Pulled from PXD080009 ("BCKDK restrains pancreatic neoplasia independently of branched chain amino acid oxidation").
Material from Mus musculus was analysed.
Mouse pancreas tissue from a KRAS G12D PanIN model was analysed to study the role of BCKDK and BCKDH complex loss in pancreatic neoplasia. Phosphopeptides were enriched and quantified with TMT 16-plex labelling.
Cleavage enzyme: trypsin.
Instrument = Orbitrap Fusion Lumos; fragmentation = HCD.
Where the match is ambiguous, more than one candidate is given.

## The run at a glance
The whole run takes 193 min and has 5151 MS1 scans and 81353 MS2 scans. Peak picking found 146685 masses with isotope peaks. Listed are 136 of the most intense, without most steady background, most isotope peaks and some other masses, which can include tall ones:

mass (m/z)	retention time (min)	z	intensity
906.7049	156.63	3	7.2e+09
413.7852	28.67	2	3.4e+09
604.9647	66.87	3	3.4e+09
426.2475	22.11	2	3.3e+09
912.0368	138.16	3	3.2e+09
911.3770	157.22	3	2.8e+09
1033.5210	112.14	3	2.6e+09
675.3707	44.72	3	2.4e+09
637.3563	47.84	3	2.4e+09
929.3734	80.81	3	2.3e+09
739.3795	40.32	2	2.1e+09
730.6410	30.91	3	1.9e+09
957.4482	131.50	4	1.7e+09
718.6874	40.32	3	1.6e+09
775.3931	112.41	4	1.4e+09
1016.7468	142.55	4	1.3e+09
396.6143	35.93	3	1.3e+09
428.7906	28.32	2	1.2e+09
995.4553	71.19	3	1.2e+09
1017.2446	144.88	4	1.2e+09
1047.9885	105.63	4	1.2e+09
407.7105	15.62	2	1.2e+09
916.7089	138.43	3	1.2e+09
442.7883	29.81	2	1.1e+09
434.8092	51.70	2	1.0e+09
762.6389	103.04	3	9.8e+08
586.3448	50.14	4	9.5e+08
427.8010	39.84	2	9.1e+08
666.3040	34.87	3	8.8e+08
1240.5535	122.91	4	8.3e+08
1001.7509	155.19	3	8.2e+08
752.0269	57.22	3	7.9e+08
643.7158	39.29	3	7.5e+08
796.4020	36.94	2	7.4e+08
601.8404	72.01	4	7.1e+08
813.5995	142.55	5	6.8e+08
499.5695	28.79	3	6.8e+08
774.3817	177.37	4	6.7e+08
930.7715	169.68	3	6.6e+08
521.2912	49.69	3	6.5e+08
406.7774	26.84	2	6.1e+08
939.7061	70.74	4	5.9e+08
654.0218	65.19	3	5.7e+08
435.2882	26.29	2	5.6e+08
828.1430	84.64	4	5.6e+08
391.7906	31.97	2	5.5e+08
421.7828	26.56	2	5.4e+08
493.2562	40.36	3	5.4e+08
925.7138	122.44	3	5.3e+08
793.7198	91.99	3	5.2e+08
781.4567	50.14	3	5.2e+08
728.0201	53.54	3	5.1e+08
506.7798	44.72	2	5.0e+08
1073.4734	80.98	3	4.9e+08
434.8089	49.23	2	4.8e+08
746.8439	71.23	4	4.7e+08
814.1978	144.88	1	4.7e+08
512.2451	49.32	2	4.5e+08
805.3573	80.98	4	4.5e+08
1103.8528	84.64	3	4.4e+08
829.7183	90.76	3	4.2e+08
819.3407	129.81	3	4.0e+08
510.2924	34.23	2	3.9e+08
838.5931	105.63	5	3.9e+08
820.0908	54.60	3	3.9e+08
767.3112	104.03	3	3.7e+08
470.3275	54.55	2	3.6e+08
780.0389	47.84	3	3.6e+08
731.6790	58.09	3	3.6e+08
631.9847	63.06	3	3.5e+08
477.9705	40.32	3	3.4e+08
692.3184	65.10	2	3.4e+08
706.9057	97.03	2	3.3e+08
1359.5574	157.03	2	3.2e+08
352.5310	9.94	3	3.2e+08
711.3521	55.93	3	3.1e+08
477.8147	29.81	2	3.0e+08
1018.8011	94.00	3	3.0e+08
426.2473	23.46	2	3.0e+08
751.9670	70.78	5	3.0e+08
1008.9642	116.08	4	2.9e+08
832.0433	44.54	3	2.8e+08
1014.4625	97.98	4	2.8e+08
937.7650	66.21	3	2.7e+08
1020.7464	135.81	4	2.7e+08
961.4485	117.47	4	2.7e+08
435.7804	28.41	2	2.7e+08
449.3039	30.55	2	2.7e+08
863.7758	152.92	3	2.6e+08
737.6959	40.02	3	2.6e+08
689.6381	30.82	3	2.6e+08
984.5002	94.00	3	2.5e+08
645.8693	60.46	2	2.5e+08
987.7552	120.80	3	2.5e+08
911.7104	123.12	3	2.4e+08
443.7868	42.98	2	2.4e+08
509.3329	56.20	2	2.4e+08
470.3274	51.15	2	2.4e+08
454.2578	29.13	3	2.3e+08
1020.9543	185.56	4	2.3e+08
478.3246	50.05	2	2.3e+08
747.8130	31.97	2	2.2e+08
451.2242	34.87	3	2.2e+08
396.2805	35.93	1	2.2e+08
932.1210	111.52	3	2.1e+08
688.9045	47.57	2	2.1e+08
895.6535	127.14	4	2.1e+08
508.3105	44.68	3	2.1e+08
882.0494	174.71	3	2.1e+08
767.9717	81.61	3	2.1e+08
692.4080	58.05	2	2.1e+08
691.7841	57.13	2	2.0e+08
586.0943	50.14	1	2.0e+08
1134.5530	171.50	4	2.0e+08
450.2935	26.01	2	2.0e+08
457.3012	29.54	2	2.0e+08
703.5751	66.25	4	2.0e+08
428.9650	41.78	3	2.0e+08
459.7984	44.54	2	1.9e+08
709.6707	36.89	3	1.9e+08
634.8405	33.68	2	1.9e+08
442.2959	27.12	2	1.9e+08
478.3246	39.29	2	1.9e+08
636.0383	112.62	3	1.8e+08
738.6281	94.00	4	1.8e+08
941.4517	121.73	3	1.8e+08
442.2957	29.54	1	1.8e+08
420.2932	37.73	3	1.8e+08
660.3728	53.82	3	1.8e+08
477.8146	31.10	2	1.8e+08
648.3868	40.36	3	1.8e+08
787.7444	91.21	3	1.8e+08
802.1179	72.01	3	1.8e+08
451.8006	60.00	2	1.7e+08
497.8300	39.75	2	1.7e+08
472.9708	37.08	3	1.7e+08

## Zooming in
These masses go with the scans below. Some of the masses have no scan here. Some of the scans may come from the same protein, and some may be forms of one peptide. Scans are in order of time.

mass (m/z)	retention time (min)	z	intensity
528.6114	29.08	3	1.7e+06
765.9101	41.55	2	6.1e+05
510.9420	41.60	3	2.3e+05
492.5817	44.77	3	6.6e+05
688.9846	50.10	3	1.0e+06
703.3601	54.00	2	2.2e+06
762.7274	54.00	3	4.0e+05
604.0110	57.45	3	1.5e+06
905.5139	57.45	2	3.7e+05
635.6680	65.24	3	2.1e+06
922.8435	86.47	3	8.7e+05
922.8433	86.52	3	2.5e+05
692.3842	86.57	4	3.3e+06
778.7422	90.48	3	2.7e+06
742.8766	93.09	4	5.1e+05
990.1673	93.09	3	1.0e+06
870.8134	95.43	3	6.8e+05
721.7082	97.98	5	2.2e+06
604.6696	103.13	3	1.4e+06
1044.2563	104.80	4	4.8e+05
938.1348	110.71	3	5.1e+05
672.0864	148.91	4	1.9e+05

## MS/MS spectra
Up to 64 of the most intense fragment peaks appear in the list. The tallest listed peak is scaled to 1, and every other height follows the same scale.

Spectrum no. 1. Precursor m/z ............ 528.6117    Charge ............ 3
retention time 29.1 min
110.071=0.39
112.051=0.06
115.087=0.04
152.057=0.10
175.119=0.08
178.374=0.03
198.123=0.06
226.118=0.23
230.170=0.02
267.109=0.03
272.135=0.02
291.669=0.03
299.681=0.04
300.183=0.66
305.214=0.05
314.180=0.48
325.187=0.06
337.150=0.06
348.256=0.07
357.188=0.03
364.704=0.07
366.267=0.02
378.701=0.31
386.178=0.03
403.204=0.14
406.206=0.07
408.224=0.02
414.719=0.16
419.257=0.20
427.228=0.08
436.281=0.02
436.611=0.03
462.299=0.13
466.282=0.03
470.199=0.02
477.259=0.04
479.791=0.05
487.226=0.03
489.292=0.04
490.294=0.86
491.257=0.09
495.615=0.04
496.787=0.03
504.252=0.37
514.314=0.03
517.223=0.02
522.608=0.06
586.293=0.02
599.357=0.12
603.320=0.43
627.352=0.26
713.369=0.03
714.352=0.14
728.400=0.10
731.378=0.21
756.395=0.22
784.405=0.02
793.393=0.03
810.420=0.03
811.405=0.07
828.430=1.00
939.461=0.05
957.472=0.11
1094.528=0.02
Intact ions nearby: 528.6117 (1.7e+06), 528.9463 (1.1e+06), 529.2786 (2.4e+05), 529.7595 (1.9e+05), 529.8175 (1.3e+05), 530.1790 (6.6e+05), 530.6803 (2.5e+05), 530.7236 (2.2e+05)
Explained peaks:
| m/z | ion |
|---|---|
| 175.119 | y1 |
| 403.204 | y4 |
| 504.252 | y5 |
| 603.320 | y6 |
| 731.378 | y7 |
| 828.430 | y8 |
| 414.719 | y8(2+) |
| 957.472 | y9 |
| 1094.528 | y10 |
| 419.257 | b1 |
| 490.294 | b2 |
| 627.352 | b3 |
| 314.180 | b3(2+) |
| 756.395 | b4 |
| 378.701 | b4(2+) |
| 427.228 | b5(2+) |
| 491.257 | b6(2+) |
| 272.135 | y2-17 |
| 386.178 | y4-17 |
| 487.226 | y5-17 |
| 586.293 | y6-17 |
| 713.369 | y7-18 |
| 714.352 | y7-17 |
| 357.188 | y7-18(2+) |
| 810.420 | y8-18 |
| 811.405 | y8-17 |
| 406.206 | y8-17(2+) |
| 939.461 | y9-18 |
| 462.299 | a2 |
| 599.357 | a3 |
| 728.400 | a4 |
| 522.608 | precursor-18(3+) |
| 198.123 | internal PQ-28 |
| 226.118 | internal PQ |
| 267.109 | internal HE |
| 325.187 | internal PQV |
| 110.071 | immonium H |
| 305.214 | cleaved tag |
Top candidate: [TMTpro]-NAHEPQVTGGNR (confident, 99%)
From: Glutamate-rich protein 5 (Erich5, Q8K0S2)

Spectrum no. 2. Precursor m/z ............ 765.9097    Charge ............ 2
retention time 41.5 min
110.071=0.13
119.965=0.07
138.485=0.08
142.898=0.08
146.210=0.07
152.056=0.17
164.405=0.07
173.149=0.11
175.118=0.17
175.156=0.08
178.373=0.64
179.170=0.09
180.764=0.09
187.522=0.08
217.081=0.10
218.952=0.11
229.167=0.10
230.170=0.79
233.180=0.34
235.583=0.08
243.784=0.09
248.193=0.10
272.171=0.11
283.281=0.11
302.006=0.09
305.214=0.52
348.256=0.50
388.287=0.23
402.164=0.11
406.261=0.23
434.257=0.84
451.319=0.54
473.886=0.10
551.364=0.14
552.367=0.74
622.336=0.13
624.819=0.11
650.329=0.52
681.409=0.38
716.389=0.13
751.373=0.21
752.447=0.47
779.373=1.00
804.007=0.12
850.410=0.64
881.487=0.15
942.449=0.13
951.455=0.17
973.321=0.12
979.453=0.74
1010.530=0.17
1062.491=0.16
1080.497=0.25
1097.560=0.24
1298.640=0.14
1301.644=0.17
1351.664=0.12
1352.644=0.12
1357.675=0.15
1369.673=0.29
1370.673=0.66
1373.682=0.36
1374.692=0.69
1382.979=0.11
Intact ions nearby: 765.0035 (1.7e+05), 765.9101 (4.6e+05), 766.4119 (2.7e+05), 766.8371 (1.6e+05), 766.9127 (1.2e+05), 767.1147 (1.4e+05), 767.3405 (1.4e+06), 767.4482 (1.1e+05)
Explained peaks:
| m/z | ion |
|---|---|
| 451.319 | y1 |
| 552.367 | y2 |
| 681.409 | y3 |
| 752.447 | y4 |
| 881.487 | y5 |
| 1010.530 | y6 |
| 1097.560 | y7 |
| 434.257 | b1 |
| 650.329 | b3 |
| 779.373 | b4 |
| 850.410 | b5 |
| 979.453 | b6 |
| 1080.497 | b7 |
| 1062.491 | b7-18 |
| 406.261 | a1 |
| 622.336 | a3 |
| 751.373 | a4 |
| 951.455 | a6 |
| 217.081 | internal SE |
| 305.214 | cleaved tag |
Top candidate: [TMTpro]-ESEEAETK[TMTpro] (confident, 99%)
From: Glutamate-rich protein 5 (Erich5, Q8K0S2)

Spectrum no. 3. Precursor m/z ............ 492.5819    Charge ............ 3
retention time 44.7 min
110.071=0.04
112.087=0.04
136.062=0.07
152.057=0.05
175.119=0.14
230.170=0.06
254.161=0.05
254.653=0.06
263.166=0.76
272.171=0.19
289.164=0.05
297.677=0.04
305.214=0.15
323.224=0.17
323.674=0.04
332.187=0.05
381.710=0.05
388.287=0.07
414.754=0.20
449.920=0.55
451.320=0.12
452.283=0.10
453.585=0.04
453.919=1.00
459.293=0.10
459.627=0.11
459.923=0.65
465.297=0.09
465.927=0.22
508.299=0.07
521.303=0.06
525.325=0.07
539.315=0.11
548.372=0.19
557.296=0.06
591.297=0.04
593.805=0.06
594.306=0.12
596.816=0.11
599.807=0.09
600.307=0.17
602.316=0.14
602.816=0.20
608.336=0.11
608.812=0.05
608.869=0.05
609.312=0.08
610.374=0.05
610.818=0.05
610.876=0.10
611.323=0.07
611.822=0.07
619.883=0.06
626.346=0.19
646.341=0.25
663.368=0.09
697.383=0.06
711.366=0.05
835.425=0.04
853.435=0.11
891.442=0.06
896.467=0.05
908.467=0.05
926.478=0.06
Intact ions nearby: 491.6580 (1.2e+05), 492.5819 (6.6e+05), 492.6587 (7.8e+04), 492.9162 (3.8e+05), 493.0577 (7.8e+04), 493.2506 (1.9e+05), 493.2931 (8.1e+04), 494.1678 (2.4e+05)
Explained peaks:
| m/z | ion |
|---|---|
| 175.119 | y1 |
| 272.171 | y2 |
| 525.325 | y4 |
| 263.166 | y4(2+) |
| 452.283 | b1 |
| 539.315 | b2 |
| 626.346 | b3 |
| 697.383 | b4 |
| 254.161 | y2-18 |
| 508.299 | y4-17 |
| 254.653 | y4-17(2+) |
| 297.677 | y5-98(2+) |
| 926.478 | y9-98 |
| 521.303 | b2-18 |
| 608.336 | b3-18 |
| 853.435 | b6-98 |
| 459.923 | precursor-98(3+) |
| 112.087 | immonium R-17 |
| 305.214 | cleaved tag |
Top candidate: [TMTpro]-FSSASS[Phospho]PRPR (confident, 98%)
From: NHS-like protein 3 (Nhsl3, A2A7S8)

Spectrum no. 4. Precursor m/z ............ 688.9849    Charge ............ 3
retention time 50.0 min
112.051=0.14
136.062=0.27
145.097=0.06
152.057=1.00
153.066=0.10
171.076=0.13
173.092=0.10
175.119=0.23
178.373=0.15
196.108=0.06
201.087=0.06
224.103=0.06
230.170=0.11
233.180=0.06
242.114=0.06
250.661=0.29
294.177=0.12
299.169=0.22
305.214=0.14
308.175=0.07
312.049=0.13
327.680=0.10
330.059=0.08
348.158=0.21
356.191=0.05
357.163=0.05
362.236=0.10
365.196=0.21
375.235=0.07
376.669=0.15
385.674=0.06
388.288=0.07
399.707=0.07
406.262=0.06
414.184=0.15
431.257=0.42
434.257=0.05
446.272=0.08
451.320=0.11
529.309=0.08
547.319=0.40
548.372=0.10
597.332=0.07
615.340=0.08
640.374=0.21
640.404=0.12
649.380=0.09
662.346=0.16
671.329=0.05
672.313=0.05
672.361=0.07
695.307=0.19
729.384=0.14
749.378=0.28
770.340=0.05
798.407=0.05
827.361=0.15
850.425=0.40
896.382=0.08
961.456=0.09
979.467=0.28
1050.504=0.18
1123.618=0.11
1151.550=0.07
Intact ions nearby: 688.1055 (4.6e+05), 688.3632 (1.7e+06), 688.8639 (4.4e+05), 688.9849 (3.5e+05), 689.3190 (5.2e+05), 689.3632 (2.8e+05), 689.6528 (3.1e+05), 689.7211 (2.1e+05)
Explained peaks:
| m/z | ion |
|---|---|
| 175.119 | y1 |
| 375.235 | y3 |
| 446.272 | y4 |
| 547.319 | y5 |
| 662.346 | y6 |
| 749.378 | y7 |
| 850.425 | y8 |
| 979.467 | y9 |
| 1050.504 | y10 |
| 1151.550 | y11 |
| 362.236 | b1 |
| 770.340 | b5 |
| 827.361 | b6 |
| 529.309 | y5-18 |
| 961.456 | y9-18 |
| 431.257 | b2-98 |
| 615.340 | b4-98 |
| 695.307 | b4-18 |
| 672.361 | b5-98 |
| 729.384 | b6-98 |
| 896.382 | b7-18 |
| 224.103 | internal PSG-18 |
| 242.114 | internal PSG |
| 305.214 | cleaved tag |
Top candidate: [TMTpro]-GS[Phospho]PSGGSTAETSDTASIR (confident, 99%)
From: NHS-like protein 3 (Nhsl3, A2A7S8)

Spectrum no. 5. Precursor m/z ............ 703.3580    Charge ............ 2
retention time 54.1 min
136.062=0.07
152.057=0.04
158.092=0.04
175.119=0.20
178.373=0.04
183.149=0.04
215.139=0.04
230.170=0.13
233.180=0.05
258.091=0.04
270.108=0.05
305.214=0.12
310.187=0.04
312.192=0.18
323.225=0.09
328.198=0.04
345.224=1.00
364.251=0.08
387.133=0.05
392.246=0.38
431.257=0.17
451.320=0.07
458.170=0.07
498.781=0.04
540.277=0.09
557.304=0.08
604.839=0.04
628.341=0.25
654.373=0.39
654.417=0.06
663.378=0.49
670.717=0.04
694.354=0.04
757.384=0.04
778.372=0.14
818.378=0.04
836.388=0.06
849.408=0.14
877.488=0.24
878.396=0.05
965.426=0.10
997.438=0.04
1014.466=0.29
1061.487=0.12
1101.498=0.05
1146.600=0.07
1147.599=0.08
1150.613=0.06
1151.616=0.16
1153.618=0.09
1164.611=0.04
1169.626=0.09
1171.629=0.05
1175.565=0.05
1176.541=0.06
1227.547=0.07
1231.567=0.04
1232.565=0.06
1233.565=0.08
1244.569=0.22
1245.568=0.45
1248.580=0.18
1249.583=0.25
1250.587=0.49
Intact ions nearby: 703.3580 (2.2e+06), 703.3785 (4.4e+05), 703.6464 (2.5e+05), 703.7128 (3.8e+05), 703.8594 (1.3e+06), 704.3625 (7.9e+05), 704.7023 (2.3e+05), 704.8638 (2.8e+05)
Explained peaks:
| m/z | ion |
|---|---|
| 175.119 | y1 |
| 345.224 | y3 |
| 557.304 | y5 |
| 628.341 | y6 |
| 757.384 | y7 |
| 1014.466 | y9 |
| 392.246 | b1 |
| 778.372 | b4 |
| 849.408 | b5 |
| 1061.487 | b7 |
| 158.092 | y1-17 |
| 328.198 | y3-17 |
| 540.277 | y5-17 |
| 997.438 | y9-17 |
| 364.251 | a1 |
| 694.354 | precursor-18(2+) |
| 270.108 | internal PDG |
| 387.133 | internal PC[Carbamidomethyl]E |
| 458.170 | internal PC[Carbamidomethyl]EA |
| 305.214 | cleaved tag |
Top candidate: [TMTpro]-SPC[Carbamidomethyl]EAPDGLR (confident, 99%)
From: Glutamate-rich protein 5 (Erich5, Q8K0S2)

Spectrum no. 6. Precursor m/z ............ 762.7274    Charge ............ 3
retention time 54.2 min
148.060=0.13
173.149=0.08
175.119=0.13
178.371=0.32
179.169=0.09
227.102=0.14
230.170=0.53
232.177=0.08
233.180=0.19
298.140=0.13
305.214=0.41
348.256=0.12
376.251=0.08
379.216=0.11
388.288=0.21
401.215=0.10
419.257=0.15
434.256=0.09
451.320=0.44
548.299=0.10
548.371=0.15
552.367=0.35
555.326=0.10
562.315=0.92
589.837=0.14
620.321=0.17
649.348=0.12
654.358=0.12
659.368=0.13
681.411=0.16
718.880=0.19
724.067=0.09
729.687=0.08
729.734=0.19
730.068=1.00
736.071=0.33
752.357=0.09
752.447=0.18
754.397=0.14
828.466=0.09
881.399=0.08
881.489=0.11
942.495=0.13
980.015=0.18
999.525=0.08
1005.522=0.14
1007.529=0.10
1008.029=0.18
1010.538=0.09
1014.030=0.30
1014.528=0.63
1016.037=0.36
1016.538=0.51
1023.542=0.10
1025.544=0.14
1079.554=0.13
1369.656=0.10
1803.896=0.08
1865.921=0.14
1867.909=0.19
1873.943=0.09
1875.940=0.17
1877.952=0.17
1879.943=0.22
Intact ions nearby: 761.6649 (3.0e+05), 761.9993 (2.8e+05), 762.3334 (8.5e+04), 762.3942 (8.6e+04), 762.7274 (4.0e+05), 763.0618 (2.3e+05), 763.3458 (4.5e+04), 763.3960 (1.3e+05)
Relative to scan 2, the neutral mass is about 755.36 Da heavier. Recurring here: scan 2's y1, y2, y3, y4, y5 and y6.
Explained peaks:
| m/z | ion |
|---|---|
| 451.320 | y1 |
| 552.367 | y2 |
| 681.411 | y3 |
| 752.447 | y4 |
| 881.489 | y5 |
| 1010.538 | y6 |
| 1867.909 | y10 |
| 419.257 | b1 |
| 548.299 | b2 |
| 555.326 | b4(2+) |
| 1079.554 | y7-98 |
| 589.837 | b5-98(2+) |
| 654.358 | b6-98(2+) |
| 718.880 | b7-98(2+) |
| 754.397 | b8-98(2+) |
| 730.068 | precursor-98(3+) |
| 305.214 | cleaved tag |
Top candidate: [TMTpro]-NEK[TMTpro]ES[Phospho]EEAETK[TMTpro] (confident, 99%)
From: Glutamate-rich protein 5 (Erich5, Q8K0S2)

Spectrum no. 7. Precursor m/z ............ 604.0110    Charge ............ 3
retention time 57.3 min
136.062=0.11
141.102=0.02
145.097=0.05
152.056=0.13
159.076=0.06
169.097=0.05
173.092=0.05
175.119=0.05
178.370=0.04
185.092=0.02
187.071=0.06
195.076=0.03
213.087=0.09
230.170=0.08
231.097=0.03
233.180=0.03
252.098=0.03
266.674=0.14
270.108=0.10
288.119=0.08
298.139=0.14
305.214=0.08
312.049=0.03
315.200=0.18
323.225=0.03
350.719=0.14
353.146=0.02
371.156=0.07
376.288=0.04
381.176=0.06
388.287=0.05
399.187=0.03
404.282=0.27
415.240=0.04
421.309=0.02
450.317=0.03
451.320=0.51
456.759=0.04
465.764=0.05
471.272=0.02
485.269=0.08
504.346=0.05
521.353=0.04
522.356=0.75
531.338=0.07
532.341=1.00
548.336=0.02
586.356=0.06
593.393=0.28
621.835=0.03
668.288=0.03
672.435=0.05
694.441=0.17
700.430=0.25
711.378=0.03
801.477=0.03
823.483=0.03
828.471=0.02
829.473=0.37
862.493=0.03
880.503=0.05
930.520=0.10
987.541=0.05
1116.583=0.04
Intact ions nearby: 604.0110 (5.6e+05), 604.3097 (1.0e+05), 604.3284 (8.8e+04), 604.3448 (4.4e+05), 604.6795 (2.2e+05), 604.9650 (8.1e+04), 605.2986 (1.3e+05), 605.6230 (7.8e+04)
Explained peaks:
| m/z | ion |
|---|---|
| 451.320 | y1 |
| 522.356 | y2 |
| 593.393 | y3 |
| 694.441 | y4 |
| 823.483 | y5 |
| 880.503 | y6 |
| 404.282 | b1 |
| 532.341 | b2 |
| 700.430 | b4 |
| 829.473 | b5 |
| 930.520 | b6 |
| 987.541 | b7 |
| 1116.583 | b8 |
| 862.493 | y6-18 |
| 376.288 | a1 |
| 504.346 | a2 |
| 672.435 | a4 |
| 801.477 | a5 |
| 141.102 | internal PA-28 |
| 145.097 | internal TA-28 |
| 159.076 | internal TG |
| 169.097 | internal PA |
| 173.092 | internal TA |
| 187.071 | internal GE |
| 213.087 | internal ET-18 |
| 231.097 | internal ET |
| 270.108 | internal ETG-18 |
| 288.119 | internal ETG |
| 298.139 | internal PAE |
| 399.187 | internal PAET |
| 305.214 | cleaved tag |
Top candidate: [TMTpro]-VQPAETGETAAK[TMTpro] (confident, 99%)
From: Glutamate-rich protein 5 (Erich5, Q8K0S2)

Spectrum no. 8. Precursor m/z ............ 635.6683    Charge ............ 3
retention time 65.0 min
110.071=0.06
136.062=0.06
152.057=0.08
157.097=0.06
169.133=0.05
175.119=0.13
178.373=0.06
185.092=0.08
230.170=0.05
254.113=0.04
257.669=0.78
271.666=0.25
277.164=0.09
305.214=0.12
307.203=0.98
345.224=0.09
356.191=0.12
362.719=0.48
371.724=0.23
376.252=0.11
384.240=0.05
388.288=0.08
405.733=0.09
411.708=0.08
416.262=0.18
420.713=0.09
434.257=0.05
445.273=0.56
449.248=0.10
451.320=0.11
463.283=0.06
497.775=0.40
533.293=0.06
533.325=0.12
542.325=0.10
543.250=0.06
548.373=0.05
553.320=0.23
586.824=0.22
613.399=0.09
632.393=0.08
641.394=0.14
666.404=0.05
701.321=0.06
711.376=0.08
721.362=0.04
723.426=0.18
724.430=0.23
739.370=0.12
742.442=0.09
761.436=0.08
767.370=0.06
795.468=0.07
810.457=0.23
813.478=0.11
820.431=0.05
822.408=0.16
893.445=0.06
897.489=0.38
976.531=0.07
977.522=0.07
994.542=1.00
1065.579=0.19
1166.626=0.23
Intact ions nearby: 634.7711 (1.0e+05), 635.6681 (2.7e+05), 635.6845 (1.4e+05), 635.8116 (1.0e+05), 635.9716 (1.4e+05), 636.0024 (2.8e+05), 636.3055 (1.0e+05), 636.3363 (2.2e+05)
Explained peaks:
| m/z | ion |
|---|---|
| 175.119 | y1 |
| 345.224 | y3 |
| 416.262 | y4 |
| 553.320 | y5 |
| 277.164 | y5(2+) |
| 666.404 | y6 |
| 723.426 | y7 |
| 810.457 | y8 |
| 405.733 | y8(2+) |
| 897.489 | y9 |
| 449.248 | y9(2+) |
| 994.542 | y10 |
| 497.775 | y10(2+) |
| 1065.579 | y11 |
| 533.293 | y11(2+) |
| 1166.626 | y12 |
| 376.252 | b1 |
| 543.250 | b2 |
| 739.370 | b4 |
| 976.531 | y10-18 |
| 977.522 | y10-17 |
| 445.273 | b2-98 |
| 542.325 | b3-98 |
| 641.394 | b4-98 |
| 721.362 | b4-18 |
| 742.442 | b5-98 |
| 822.408 | b5-18 |
| 813.478 | b6-98 |
| 893.445 | b6-18 |
| 711.376 | a4 |
| 157.097 | internal PS-28 |
| 185.092 | internal PS |
| 110.071 | immonium H |
| 305.214 | cleaved tag |
Top candidate: [TMTpro]-AS[Phospho]PVTAPSSGLHAAVR (confident, 99%)
From: NHS-like protein 3 (Nhsl3, A2A7S8)

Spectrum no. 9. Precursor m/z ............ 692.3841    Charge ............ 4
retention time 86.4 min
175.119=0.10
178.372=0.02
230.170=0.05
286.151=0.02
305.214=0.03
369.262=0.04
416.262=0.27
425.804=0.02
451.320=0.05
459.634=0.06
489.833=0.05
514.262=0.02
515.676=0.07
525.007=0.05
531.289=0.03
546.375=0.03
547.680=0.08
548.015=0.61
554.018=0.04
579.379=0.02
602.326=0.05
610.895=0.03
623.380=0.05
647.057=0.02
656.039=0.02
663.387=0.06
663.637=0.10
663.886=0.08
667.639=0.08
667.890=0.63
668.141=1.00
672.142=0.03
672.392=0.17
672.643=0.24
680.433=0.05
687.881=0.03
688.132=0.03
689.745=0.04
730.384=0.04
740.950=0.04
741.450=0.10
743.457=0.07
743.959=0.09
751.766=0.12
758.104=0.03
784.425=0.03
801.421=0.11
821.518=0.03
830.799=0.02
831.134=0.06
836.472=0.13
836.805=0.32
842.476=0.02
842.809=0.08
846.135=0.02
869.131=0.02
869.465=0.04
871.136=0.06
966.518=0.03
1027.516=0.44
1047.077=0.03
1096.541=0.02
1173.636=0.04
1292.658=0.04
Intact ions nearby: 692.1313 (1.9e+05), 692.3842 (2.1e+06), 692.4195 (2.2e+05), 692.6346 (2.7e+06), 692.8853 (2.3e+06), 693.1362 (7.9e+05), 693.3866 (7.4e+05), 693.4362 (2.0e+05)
Explained peaks:
| m/z | ion |
|---|---|
| 175.119 | y1 |
| 416.262 | y3 |
| 531.289 | y4 |
| 602.326 | y5 |
| 730.384 | y6 |
| 801.421 | y7 |
| 1027.516 | y9 |
| 514.262 | y9(2+) |
| 369.262 | b1(2+) |
| 425.804 | b2(2+) |
| 489.833 | b3(2+) |
| 546.375 | b4(2+) |
| 610.895 | b5(2+) |
| 459.634 | b6(3+) |
| 525.007 | b8(3+) |
| 656.039 | b11(3+) |
| 784.425 | b15(3+) |
| 286.151 | y2-17 |
| 1096.541 | y10-98 |
| 1292.658 | y12-98 |
| 966.518 | y17-98(2+) |
| 680.433 | b6-17(2+) |
| 821.518 | b9-98(2+) |
| 667.890 | precursor-98(4+) |
| 687.881 | precursor-18(4+) |
| 688.132 | precursor-17(4+) |
| 305.214 | cleaved tag |
| 668.141 | precursor-98(4+)+i |
Top candidate: [TMTpro]-K[TMTpro]LQLERPVS[Phospho]PEAQADLQR (confident, 99%)
From: NHS-like protein 3 (Nhsl3, A2A7S8)

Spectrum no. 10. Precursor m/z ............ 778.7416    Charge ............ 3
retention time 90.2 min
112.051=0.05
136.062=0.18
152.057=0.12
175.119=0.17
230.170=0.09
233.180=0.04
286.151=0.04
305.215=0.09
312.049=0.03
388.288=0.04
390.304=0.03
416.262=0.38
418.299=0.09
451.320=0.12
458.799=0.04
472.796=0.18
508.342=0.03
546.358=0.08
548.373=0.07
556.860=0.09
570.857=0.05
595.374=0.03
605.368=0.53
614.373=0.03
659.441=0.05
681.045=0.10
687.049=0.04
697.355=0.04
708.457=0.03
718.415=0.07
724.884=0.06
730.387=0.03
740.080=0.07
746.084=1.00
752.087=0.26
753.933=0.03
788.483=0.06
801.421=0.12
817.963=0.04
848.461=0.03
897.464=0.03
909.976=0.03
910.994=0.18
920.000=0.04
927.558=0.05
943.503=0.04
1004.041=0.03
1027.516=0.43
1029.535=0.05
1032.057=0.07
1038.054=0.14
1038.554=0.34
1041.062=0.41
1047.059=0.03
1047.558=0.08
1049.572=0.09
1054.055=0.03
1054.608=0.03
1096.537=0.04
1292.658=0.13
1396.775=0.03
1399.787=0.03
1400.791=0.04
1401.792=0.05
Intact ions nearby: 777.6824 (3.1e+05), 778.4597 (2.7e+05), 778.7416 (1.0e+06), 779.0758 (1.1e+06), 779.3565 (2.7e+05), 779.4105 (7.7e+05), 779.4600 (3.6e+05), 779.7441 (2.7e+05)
Relative to scan 9, this peptide measures about 432.30 Da lighter. Shared peaks include that scan's y1, y3, y6, y7 and y9.
Explained peaks:
| m/z | ion |
|---|---|
| 175.119 | y1 |
| 416.262 | y3 |
| 730.387 | y6 |
| 801.421 | y7 |
| 1027.516 | y9 |
| 418.299 | b1 |
| 546.358 | b2 |
| 659.441 | b3 |
| 788.483 | b4 |
| 472.796 | b5(2+) |
| 570.857 | b7(2+) |
| 286.151 | y2-17 |
| 1096.537 | y10-98 |
| 1292.658 | y12-98 |
| 724.884 | y13-98(2+) |
| 909.976 | y16-98(2+) |
| 927.558 | b5-17 |
| 605.368 | b8-98(2+) |
| 718.415 | b10-98(2+) |
| 753.933 | b11-98(2+) |
| 817.963 | b12-98(2+) |
| 910.994 | b14-98(2+) |
| 390.304 | a1 |
| 746.084 | precursor-98(3+) |
| 305.215 | cleaved tag |
Top candidate: [TMTpro]-LQLERPVS[Phospho]PEAQADLQR (confident, 99%)
From: NHS-like protein 3 (Nhsl3, A2A7S8)

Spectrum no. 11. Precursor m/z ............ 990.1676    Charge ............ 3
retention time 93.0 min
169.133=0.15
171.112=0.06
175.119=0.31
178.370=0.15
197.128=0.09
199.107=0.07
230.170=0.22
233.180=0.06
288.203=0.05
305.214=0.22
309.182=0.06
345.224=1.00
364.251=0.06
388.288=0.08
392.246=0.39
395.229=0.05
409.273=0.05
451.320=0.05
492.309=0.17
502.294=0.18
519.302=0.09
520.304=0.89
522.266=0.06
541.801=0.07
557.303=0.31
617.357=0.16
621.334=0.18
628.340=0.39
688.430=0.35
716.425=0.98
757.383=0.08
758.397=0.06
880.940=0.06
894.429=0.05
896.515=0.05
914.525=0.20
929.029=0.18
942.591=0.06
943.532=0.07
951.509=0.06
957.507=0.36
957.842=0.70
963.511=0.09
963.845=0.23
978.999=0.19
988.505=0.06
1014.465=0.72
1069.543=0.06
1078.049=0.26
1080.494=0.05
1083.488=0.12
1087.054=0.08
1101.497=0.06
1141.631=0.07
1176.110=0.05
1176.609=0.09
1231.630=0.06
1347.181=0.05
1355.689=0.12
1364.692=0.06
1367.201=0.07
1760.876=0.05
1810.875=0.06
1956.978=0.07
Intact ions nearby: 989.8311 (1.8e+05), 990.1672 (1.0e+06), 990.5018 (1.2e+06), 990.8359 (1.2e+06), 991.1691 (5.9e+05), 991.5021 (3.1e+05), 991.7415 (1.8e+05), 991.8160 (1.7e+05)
Compared with scan 5, the neutral mass is about 1562.78 Da heavier. Recurring here: scan 5's b1, y1, y3, y5, y6, y7 and y9.
Explained peaks:
| m/z | ion |
|---|---|
| 175.119 | y1 |
| 288.203 | y2 |
| 345.224 | y3 |
| 557.303 | y5 |
| 628.340 | y6 |
| 757.383 | y7 |
| 1014.465 | y9 |
| 392.246 | b1 |
| 520.304 | b2 |
| 617.357 | b3 |
| 716.425 | b4 |
| 914.525 | b6 |
| 1083.488 | y10-98 |
| 758.397 | y11-98(2+) |
| 1760.876 | y13-98 |
| 880.940 | y13-98(2+) |
| 1956.978 | y15-98 |
| 978.999 | y15-98(2+) |
| 1078.049 | y17-98(2+) |
| 1176.110 | y19-98(2+) |
| 502.294 | b2-18 |
| 896.515 | b6-18 |
| 929.029 | b12-98(2+) |
| 364.251 | a1 |
| 492.309 | a2 |
| 688.430 | a4 |
| 957.507 | precursor-98(3+) |
| 169.133 | internal PV-28 |
| 171.112 | internal GL |
| 197.128 | internal PV |
| 199.107 | internal PT |
| 395.229 | internal PVPT |
| 305.214 | cleaved tag |
| 957.842 | precursor-98(3+)+i |
| 1176.609 | y19-98(2+)+i |
Top candidate: [TMTpro]-SQPVPTPVMNK[TMTpro]S[Phospho]PC[Carbamidomethyl]EAPDGLR (confident, 99%)
From: Glutamate-rich protein 5 (Erich5, Q8K0S2)

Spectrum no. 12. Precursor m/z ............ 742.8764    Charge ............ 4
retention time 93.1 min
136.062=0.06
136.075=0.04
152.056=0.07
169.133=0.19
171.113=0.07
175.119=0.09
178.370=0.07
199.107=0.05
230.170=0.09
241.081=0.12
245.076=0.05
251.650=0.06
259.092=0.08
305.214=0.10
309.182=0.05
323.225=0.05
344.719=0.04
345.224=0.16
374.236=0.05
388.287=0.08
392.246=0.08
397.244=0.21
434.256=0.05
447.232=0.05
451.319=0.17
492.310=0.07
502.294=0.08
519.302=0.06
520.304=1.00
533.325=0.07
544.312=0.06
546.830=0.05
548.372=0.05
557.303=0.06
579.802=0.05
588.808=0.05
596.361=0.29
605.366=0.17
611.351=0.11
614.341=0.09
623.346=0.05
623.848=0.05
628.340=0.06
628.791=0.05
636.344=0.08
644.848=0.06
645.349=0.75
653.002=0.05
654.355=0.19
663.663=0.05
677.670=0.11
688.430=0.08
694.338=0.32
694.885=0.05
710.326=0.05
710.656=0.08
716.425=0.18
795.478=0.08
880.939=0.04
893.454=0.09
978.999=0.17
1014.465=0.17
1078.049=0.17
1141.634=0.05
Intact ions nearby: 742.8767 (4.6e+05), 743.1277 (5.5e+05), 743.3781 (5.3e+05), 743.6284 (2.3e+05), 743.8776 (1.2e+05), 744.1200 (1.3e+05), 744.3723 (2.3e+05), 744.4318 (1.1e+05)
The same neutral mass as scan 11, at another charge and at about the same time. The peaks in common include that scan's b1, b2, b4, y1, y3, y5, y6 and y9.
Explained peaks:
| m/z | ion |
|---|---|
| 175.119 | y1 |
| 345.224 | y3 |
| 557.303 | y5 |
| 628.340 | y6 |
| 1014.465 | y9 |
| 392.246 | b1 |
| 520.304 | b2 |
| 716.425 | b4 |
| 880.939 | y13-98(2+) |
| 978.999 | y15-98(2+) |
| 1078.049 | y17-98(2+) |
| 502.294 | b2-18 |
| 492.310 | a2 |
| 688.430 | a4 |
| 305.214 | cleaved tag |
Top candidate: [TMTpro]-SQPVPTPVMNK[TMTpro]S[Phospho]PC[Carbamidomethyl]EAPDGLR (confident, 98%)
From: Glutamate-rich protein 5 (Erich5, Q8K0S2)

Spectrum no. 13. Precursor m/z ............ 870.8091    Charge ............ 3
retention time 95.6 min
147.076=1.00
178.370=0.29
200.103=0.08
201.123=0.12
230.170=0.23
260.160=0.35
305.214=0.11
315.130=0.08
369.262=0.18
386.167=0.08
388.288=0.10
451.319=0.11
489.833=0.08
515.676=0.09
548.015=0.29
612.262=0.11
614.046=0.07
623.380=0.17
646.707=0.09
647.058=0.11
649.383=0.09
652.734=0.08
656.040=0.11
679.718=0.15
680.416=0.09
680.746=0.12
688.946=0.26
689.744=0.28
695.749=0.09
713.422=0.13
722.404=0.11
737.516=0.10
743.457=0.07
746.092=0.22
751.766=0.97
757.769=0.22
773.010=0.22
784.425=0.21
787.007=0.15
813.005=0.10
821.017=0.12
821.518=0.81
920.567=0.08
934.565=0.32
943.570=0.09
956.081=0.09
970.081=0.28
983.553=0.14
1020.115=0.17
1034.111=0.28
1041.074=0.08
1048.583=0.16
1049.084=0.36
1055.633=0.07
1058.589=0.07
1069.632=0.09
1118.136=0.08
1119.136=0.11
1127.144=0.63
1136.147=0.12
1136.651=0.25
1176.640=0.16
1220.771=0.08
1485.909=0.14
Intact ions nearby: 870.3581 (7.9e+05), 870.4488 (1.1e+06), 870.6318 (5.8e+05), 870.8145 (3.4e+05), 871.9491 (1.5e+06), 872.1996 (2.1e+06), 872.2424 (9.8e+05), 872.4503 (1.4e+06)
Against scan 9, the neutral mass is about 156.10 Da lighter. Shared peaks include that scan's b1(2+) and b3(2+). Moved by the same mass: that scan's y3 to 260.160 (y2 here).
Explained peaks:
| m/z | ion |
|---|---|
| 147.076 | y1 |
| 260.160 | y2 |
| 737.516 | b1 |
| 369.262 | b1(2+) |
| 489.833 | b3(2+) |
| 688.946 | b6(2+) |
| 787.007 | b8(2+) |
| 983.553 | b11(2+) |
| 821.518 | b9-98(2+) |
| 934.565 | b11-98(2+) |
| 970.081 | b12-98(2+) |
| 1034.111 | b13-98(2+) |
| 1069.632 | b14-98(2+) |
| 1127.144 | b15-98(2+) |
| 315.130 | internal QAD |
| 386.167 | internal AQAD |
| 612.262 | internal PEAQAD |
| 305.214 | cleaved tag |
Top candidate: [TMTpro]-K[TMTpro]LQLERPVS[Phospho]PEAQADLQ (confident, 99%)
From: NHS-like protein 3 (Nhsl3, A2A7S8)

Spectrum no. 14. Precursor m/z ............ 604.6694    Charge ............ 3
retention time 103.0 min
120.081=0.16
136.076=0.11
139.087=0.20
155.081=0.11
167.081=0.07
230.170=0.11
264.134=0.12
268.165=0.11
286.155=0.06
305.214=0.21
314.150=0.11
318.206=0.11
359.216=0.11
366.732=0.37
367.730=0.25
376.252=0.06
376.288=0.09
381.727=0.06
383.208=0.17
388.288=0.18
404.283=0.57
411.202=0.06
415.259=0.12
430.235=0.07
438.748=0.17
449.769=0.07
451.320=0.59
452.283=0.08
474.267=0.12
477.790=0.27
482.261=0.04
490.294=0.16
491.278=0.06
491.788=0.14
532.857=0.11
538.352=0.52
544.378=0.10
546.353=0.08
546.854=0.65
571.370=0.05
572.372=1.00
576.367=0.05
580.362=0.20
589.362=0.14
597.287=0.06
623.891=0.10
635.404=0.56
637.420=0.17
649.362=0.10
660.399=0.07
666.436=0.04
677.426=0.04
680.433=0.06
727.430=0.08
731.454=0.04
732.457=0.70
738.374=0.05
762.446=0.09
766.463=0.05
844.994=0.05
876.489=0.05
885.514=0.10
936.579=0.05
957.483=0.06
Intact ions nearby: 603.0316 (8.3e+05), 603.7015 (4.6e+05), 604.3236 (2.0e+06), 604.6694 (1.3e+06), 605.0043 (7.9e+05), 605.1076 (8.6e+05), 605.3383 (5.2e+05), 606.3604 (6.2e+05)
Explained peaks:
| m/z | ion |
|---|---|
| 451.320 | y1 |
| 538.352 | y2 |
| 635.404 | y3 |
| 318.206 | y3(2+) |
| 732.457 | y4 |
| 366.732 | y4(2+) |
| 415.259 | y5(2+) |
| 404.283 | b1 |
| 572.372 | b3 |
| 449.769 | y6-98(2+) |
| 885.514 | b6-98 |
| 376.288 | a1 |
| 544.378 | a3 |
| 120.081 | immonium F |
| 305.214 | cleaved tag |
Top candidate: [TMTpro]-VPAPFS[Phospho]PPPSK[TMTpro] (confident, 99%)
From: NHS-like protein 3 (Nhsl3, A2A7S8)

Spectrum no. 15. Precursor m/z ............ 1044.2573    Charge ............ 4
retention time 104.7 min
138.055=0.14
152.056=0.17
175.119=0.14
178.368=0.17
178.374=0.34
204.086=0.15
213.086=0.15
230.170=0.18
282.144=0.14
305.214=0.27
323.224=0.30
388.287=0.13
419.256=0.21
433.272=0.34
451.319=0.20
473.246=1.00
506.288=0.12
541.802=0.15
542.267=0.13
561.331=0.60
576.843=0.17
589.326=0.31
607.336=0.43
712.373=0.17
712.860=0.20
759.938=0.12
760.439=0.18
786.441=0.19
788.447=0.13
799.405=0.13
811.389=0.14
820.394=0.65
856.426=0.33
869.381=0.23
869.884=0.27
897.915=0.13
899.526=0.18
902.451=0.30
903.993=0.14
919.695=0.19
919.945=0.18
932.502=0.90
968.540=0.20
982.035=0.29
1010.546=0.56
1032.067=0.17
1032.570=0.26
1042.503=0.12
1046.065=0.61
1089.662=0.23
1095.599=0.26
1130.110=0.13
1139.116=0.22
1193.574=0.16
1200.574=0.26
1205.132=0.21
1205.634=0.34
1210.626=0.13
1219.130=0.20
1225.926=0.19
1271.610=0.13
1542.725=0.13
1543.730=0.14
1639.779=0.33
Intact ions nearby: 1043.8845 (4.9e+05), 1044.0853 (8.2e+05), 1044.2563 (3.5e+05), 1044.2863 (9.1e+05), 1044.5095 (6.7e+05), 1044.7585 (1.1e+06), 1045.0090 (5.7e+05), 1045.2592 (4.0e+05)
Explained peaks:
| m/z | ion |
|---|---|
| 175.119 | y1 |
| 473.246 | y5 |
| 869.381 | y18(2+) |
| 433.272 | b1 |
| 561.331 | b2 |
| 786.441 | b4 |
| 899.526 | b5 |
| 576.843 | b7(2+) |
| 759.938 | b11(2+) |
| 788.447 | b12(2+) |
| 903.993 | b15(2+) |
| 932.502 | b16(2+) |
| 982.035 | b17(2+) |
| 1010.546 | b18(2+) |
| 1046.065 | b19(2+) |
| 1095.599 | b20(2+) |
| 1139.116 | b21(2+) |
| 1219.130 | b22(2+) |
| 542.267 | y6-98 |
| 712.373 | y8-98 |
| 799.405 | y9-98 |
| 856.426 | y10-98 |
| 1042.503 | y11-98 |
| 1200.574 | y13-98 |
| 1271.610 | y14-98 |
| 1542.725 | y17-98 |
| 1639.779 | y18-98 |
| 820.394 | y18-98(2+) |
| 1130.110 | b21-18(2+) |
| 1210.626 | b22-17(2+) |
| 282.144 | internal PPS |
| 305.214 | cleaved tag |
| 760.439 | b11(2+)+i |
| 869.884 | y18(2+)+i |
| 1543.730 | y17-98+i |
Top candidate: [TMTpro]-QQPQLPRPPTAGGSSGVGAVSC[Carbamidomethyl]PPSSAGTWGSGLS[Phospho]PGGSR (confident, 99%)
From: NHS-like protein 3 (Nhsl3, A2A7S8)

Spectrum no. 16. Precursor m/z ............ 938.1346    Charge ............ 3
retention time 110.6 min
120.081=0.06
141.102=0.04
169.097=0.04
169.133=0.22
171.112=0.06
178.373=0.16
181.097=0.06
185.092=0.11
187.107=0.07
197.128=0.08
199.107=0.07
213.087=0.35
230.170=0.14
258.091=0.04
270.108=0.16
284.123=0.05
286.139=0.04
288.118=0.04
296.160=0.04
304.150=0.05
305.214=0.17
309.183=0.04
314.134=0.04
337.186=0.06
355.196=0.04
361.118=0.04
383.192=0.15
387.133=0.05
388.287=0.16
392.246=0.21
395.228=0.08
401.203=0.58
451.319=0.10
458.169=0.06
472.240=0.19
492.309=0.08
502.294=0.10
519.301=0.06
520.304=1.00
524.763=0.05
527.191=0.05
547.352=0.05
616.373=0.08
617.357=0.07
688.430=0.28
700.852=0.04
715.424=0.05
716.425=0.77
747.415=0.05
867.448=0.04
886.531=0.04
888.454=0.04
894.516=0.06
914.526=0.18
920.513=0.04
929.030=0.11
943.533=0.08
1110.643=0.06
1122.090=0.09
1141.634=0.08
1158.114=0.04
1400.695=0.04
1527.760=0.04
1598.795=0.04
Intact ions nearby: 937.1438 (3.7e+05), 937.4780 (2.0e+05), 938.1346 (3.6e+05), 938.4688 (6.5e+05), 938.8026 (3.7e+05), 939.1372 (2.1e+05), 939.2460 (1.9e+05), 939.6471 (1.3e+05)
Against scan 12, this peptide measures about 156.09 Da lighter. Recurring here: that scan's b1, b2 and b4. Moved by the same mass: that scan's y5 to 401.203 (y4 here), y6 to 472.240 (y5 here).
Explained peaks:
| m/z | ion |
|---|---|
| 304.150 | y3 |
| 401.203 | y4 |
| 472.240 | y5 |
| 392.246 | b1 |
| 520.304 | b2 |
| 617.357 | b3 |
| 716.425 | b4 |
| 914.526 | b6 |
| 1110.643 | b8 |
| 894.516 | b11(2+) |
| 171.112 | y2-18 |
| 286.139 | y3-18 |
| 383.192 | y4-18 |
| 502.294 | b2-18 |
| 929.030 | b12-98(2+) |
| 1122.090 | b15-98(2+) |
| 492.309 | a2 |
| 688.430 | a4 |
| 886.531 | a6 |
| 141.102 | internal AP-28 |
| 169.097 | internal AP |
| 169.133 | internal PV-28 |
| 181.097 | internal PT-18 |
| 185.092 | internal PD-28 |
| 197.128 | internal PV |
| 199.107 | internal PT |
| 213.087 | internal PD |
| 258.091 | internal PC[Carbamidomethyl] |
| 270.108 | internal PDG |
| 284.123 | internal APD |
| 296.160 | internal PTP |
| 361.118 | internal C[Carbamidomethyl]EA |
| 387.133 | internal PC[Carbamidomethyl]E |
| 395.228 | internal PVPT |
| 458.169 | internal PC[Carbamidomethyl]EA |
| 547.352 | internal NK[TMTpro] |
| 305.214 | cleaved tag |
Top candidate: [TMTpro]-SQPVPTPVMNK[TMTpro]S[Phospho]PC[Carbamidomethyl]EAPDGL (confident, 99%)
From: Glutamate-rich protein 5 (Erich5, Q8K0S2)

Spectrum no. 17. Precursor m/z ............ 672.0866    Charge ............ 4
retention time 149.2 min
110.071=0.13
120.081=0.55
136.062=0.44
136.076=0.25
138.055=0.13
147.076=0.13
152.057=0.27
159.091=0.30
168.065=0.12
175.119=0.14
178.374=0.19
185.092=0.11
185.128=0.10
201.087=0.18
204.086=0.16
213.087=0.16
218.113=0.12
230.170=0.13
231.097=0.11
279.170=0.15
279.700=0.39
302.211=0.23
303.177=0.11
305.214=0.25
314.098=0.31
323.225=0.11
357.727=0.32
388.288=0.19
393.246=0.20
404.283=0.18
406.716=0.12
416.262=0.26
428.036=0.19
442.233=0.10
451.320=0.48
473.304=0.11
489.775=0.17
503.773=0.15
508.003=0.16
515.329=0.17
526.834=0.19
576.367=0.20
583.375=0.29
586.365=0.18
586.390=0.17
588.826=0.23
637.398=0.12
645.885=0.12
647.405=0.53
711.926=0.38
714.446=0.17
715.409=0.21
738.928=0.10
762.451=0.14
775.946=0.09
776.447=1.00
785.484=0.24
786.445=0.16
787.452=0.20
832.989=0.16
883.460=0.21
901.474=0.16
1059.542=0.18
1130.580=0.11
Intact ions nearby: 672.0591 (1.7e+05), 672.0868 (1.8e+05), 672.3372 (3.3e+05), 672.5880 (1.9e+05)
Explained peaks:
| m/z | ion |
|---|---|
| 175.119 | y1 |
| 303.177 | y2 |
| 416.262 | y3 |
| 515.329 | y4 |
| 586.365 | y5 |
| 715.409 | y6 |
| 786.445 | y7 |
| 901.474 | y8 |
| 1059.542 | y10 |
| 1130.580 | y11 |
| 404.283 | b1 |
| 883.460 | b5 |
| 442.233 | y8-18(2+) |
| 473.304 | b2-98 |
| 586.390 | b3-98 |
| 714.446 | b4-98 |
| 785.484 | b5-98 |
| 305.214 | cleaved tag |
Top candidate: [TMTpro]-VS[Phospho]LQALEAETEAGTDAEAVIQR (confident, 99%)
From: NHS-like protein 3 (Nhsl3, A2A7S8)

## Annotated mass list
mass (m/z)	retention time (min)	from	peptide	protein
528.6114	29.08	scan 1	[TMTpro]-NAHEPQVTGGNR	Erich5
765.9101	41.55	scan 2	[TMTpro]-ESEEAETK[TMTpro]	Erich5
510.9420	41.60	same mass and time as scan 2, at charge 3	[TMTpro]-ESEEAETK[TMTpro]	Erich5
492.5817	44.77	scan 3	[TMTpro]-FSSASS[Phospho]PRPR	Nhsl3
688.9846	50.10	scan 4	[TMTpro]-GS[Phospho]PSGGSTAETSDTASIR	Nhsl3
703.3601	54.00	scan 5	[TMTpro]-SPC[Carbamidomethyl]EAPDGLR	Erich5
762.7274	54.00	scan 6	[TMTpro]-NEK[TMTpro]ES[Phospho]EEAETK[TMTpro]	Erich5
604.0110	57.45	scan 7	[TMTpro]-VQPAETGETAAK[TMTpro]	Erich5
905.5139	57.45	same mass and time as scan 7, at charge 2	[TMTpro]-VQPAETGETAAK[TMTpro]	Erich5
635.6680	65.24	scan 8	[TMTpro]-AS[Phospho]PVTAPSSGLHAAVR	Nhsl3
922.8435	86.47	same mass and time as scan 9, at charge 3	[TMTpro]-K[TMTpro]LQLERPVS[Phospho]PEAQADLQR	Nhsl3
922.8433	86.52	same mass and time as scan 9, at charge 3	[TMTpro]-K[TMTpro]LQLERPVS[Phospho]PEAQADLQR	Nhsl3
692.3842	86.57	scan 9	[TMTpro]-K[TMTpro]LQLERPVS[Phospho]PEAQADLQR	Nhsl3
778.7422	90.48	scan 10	[TMTpro]-LQLERPVS[Phospho]PEAQADLQR	Nhsl3
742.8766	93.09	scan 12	[TMTpro]-SQPVPTPVMNK[TMTpro]S[Phospho]PC[Carbamidomethyl]EAPDGLR	Erich5
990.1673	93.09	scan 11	[TMTpro]-SQPVPTPVMNK[TMTpro]S[Phospho]PC[Carbamidomethyl]EAPDGLR	Erich5
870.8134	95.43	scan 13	[TMTpro]-K[TMTpro]LQLERPVS[Phospho]PEAQADLQ	Nhsl3
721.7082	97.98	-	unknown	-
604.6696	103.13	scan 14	[TMTpro]-VPAPFS[Phospho]PPPSK[TMTpro]	Nhsl3
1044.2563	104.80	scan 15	[TMTpro]-QQPQLPRPPTAGGSSGVGAVSC[Carbamidomethyl]PPSSAGTWGSGLS[Phospho]PGGSR	Nhsl3
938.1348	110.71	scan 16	[TMTpro]-SQPVPTPVMNK[TMTpro]S[Phospho]PC[Carbamidomethyl]EAPDGL	Erich5
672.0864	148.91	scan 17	[TMTpro]-VS[Phospho]LQALEAETEAGTDAEAVIQR	Nhsl3

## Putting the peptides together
- Scans 1, 2, 5, 6, 7, 11, 12 and 16: 7 peptides of Glutamate-rich protein 5 (Erich5, Q8K0S2). These scans cover residues 258-302 and 332-342 of its 362 residues.
- Scans 3, 4, 8, 9, 10, 13, 14, 15 and 17: 9 peptides of NHS-like protein 3 (Nhsl3, A2A7S8). These scans cover residues 212-233, 335-344, 401-418, 468-507, 605-615, 841-856 and 901-918 of its 1013 residues.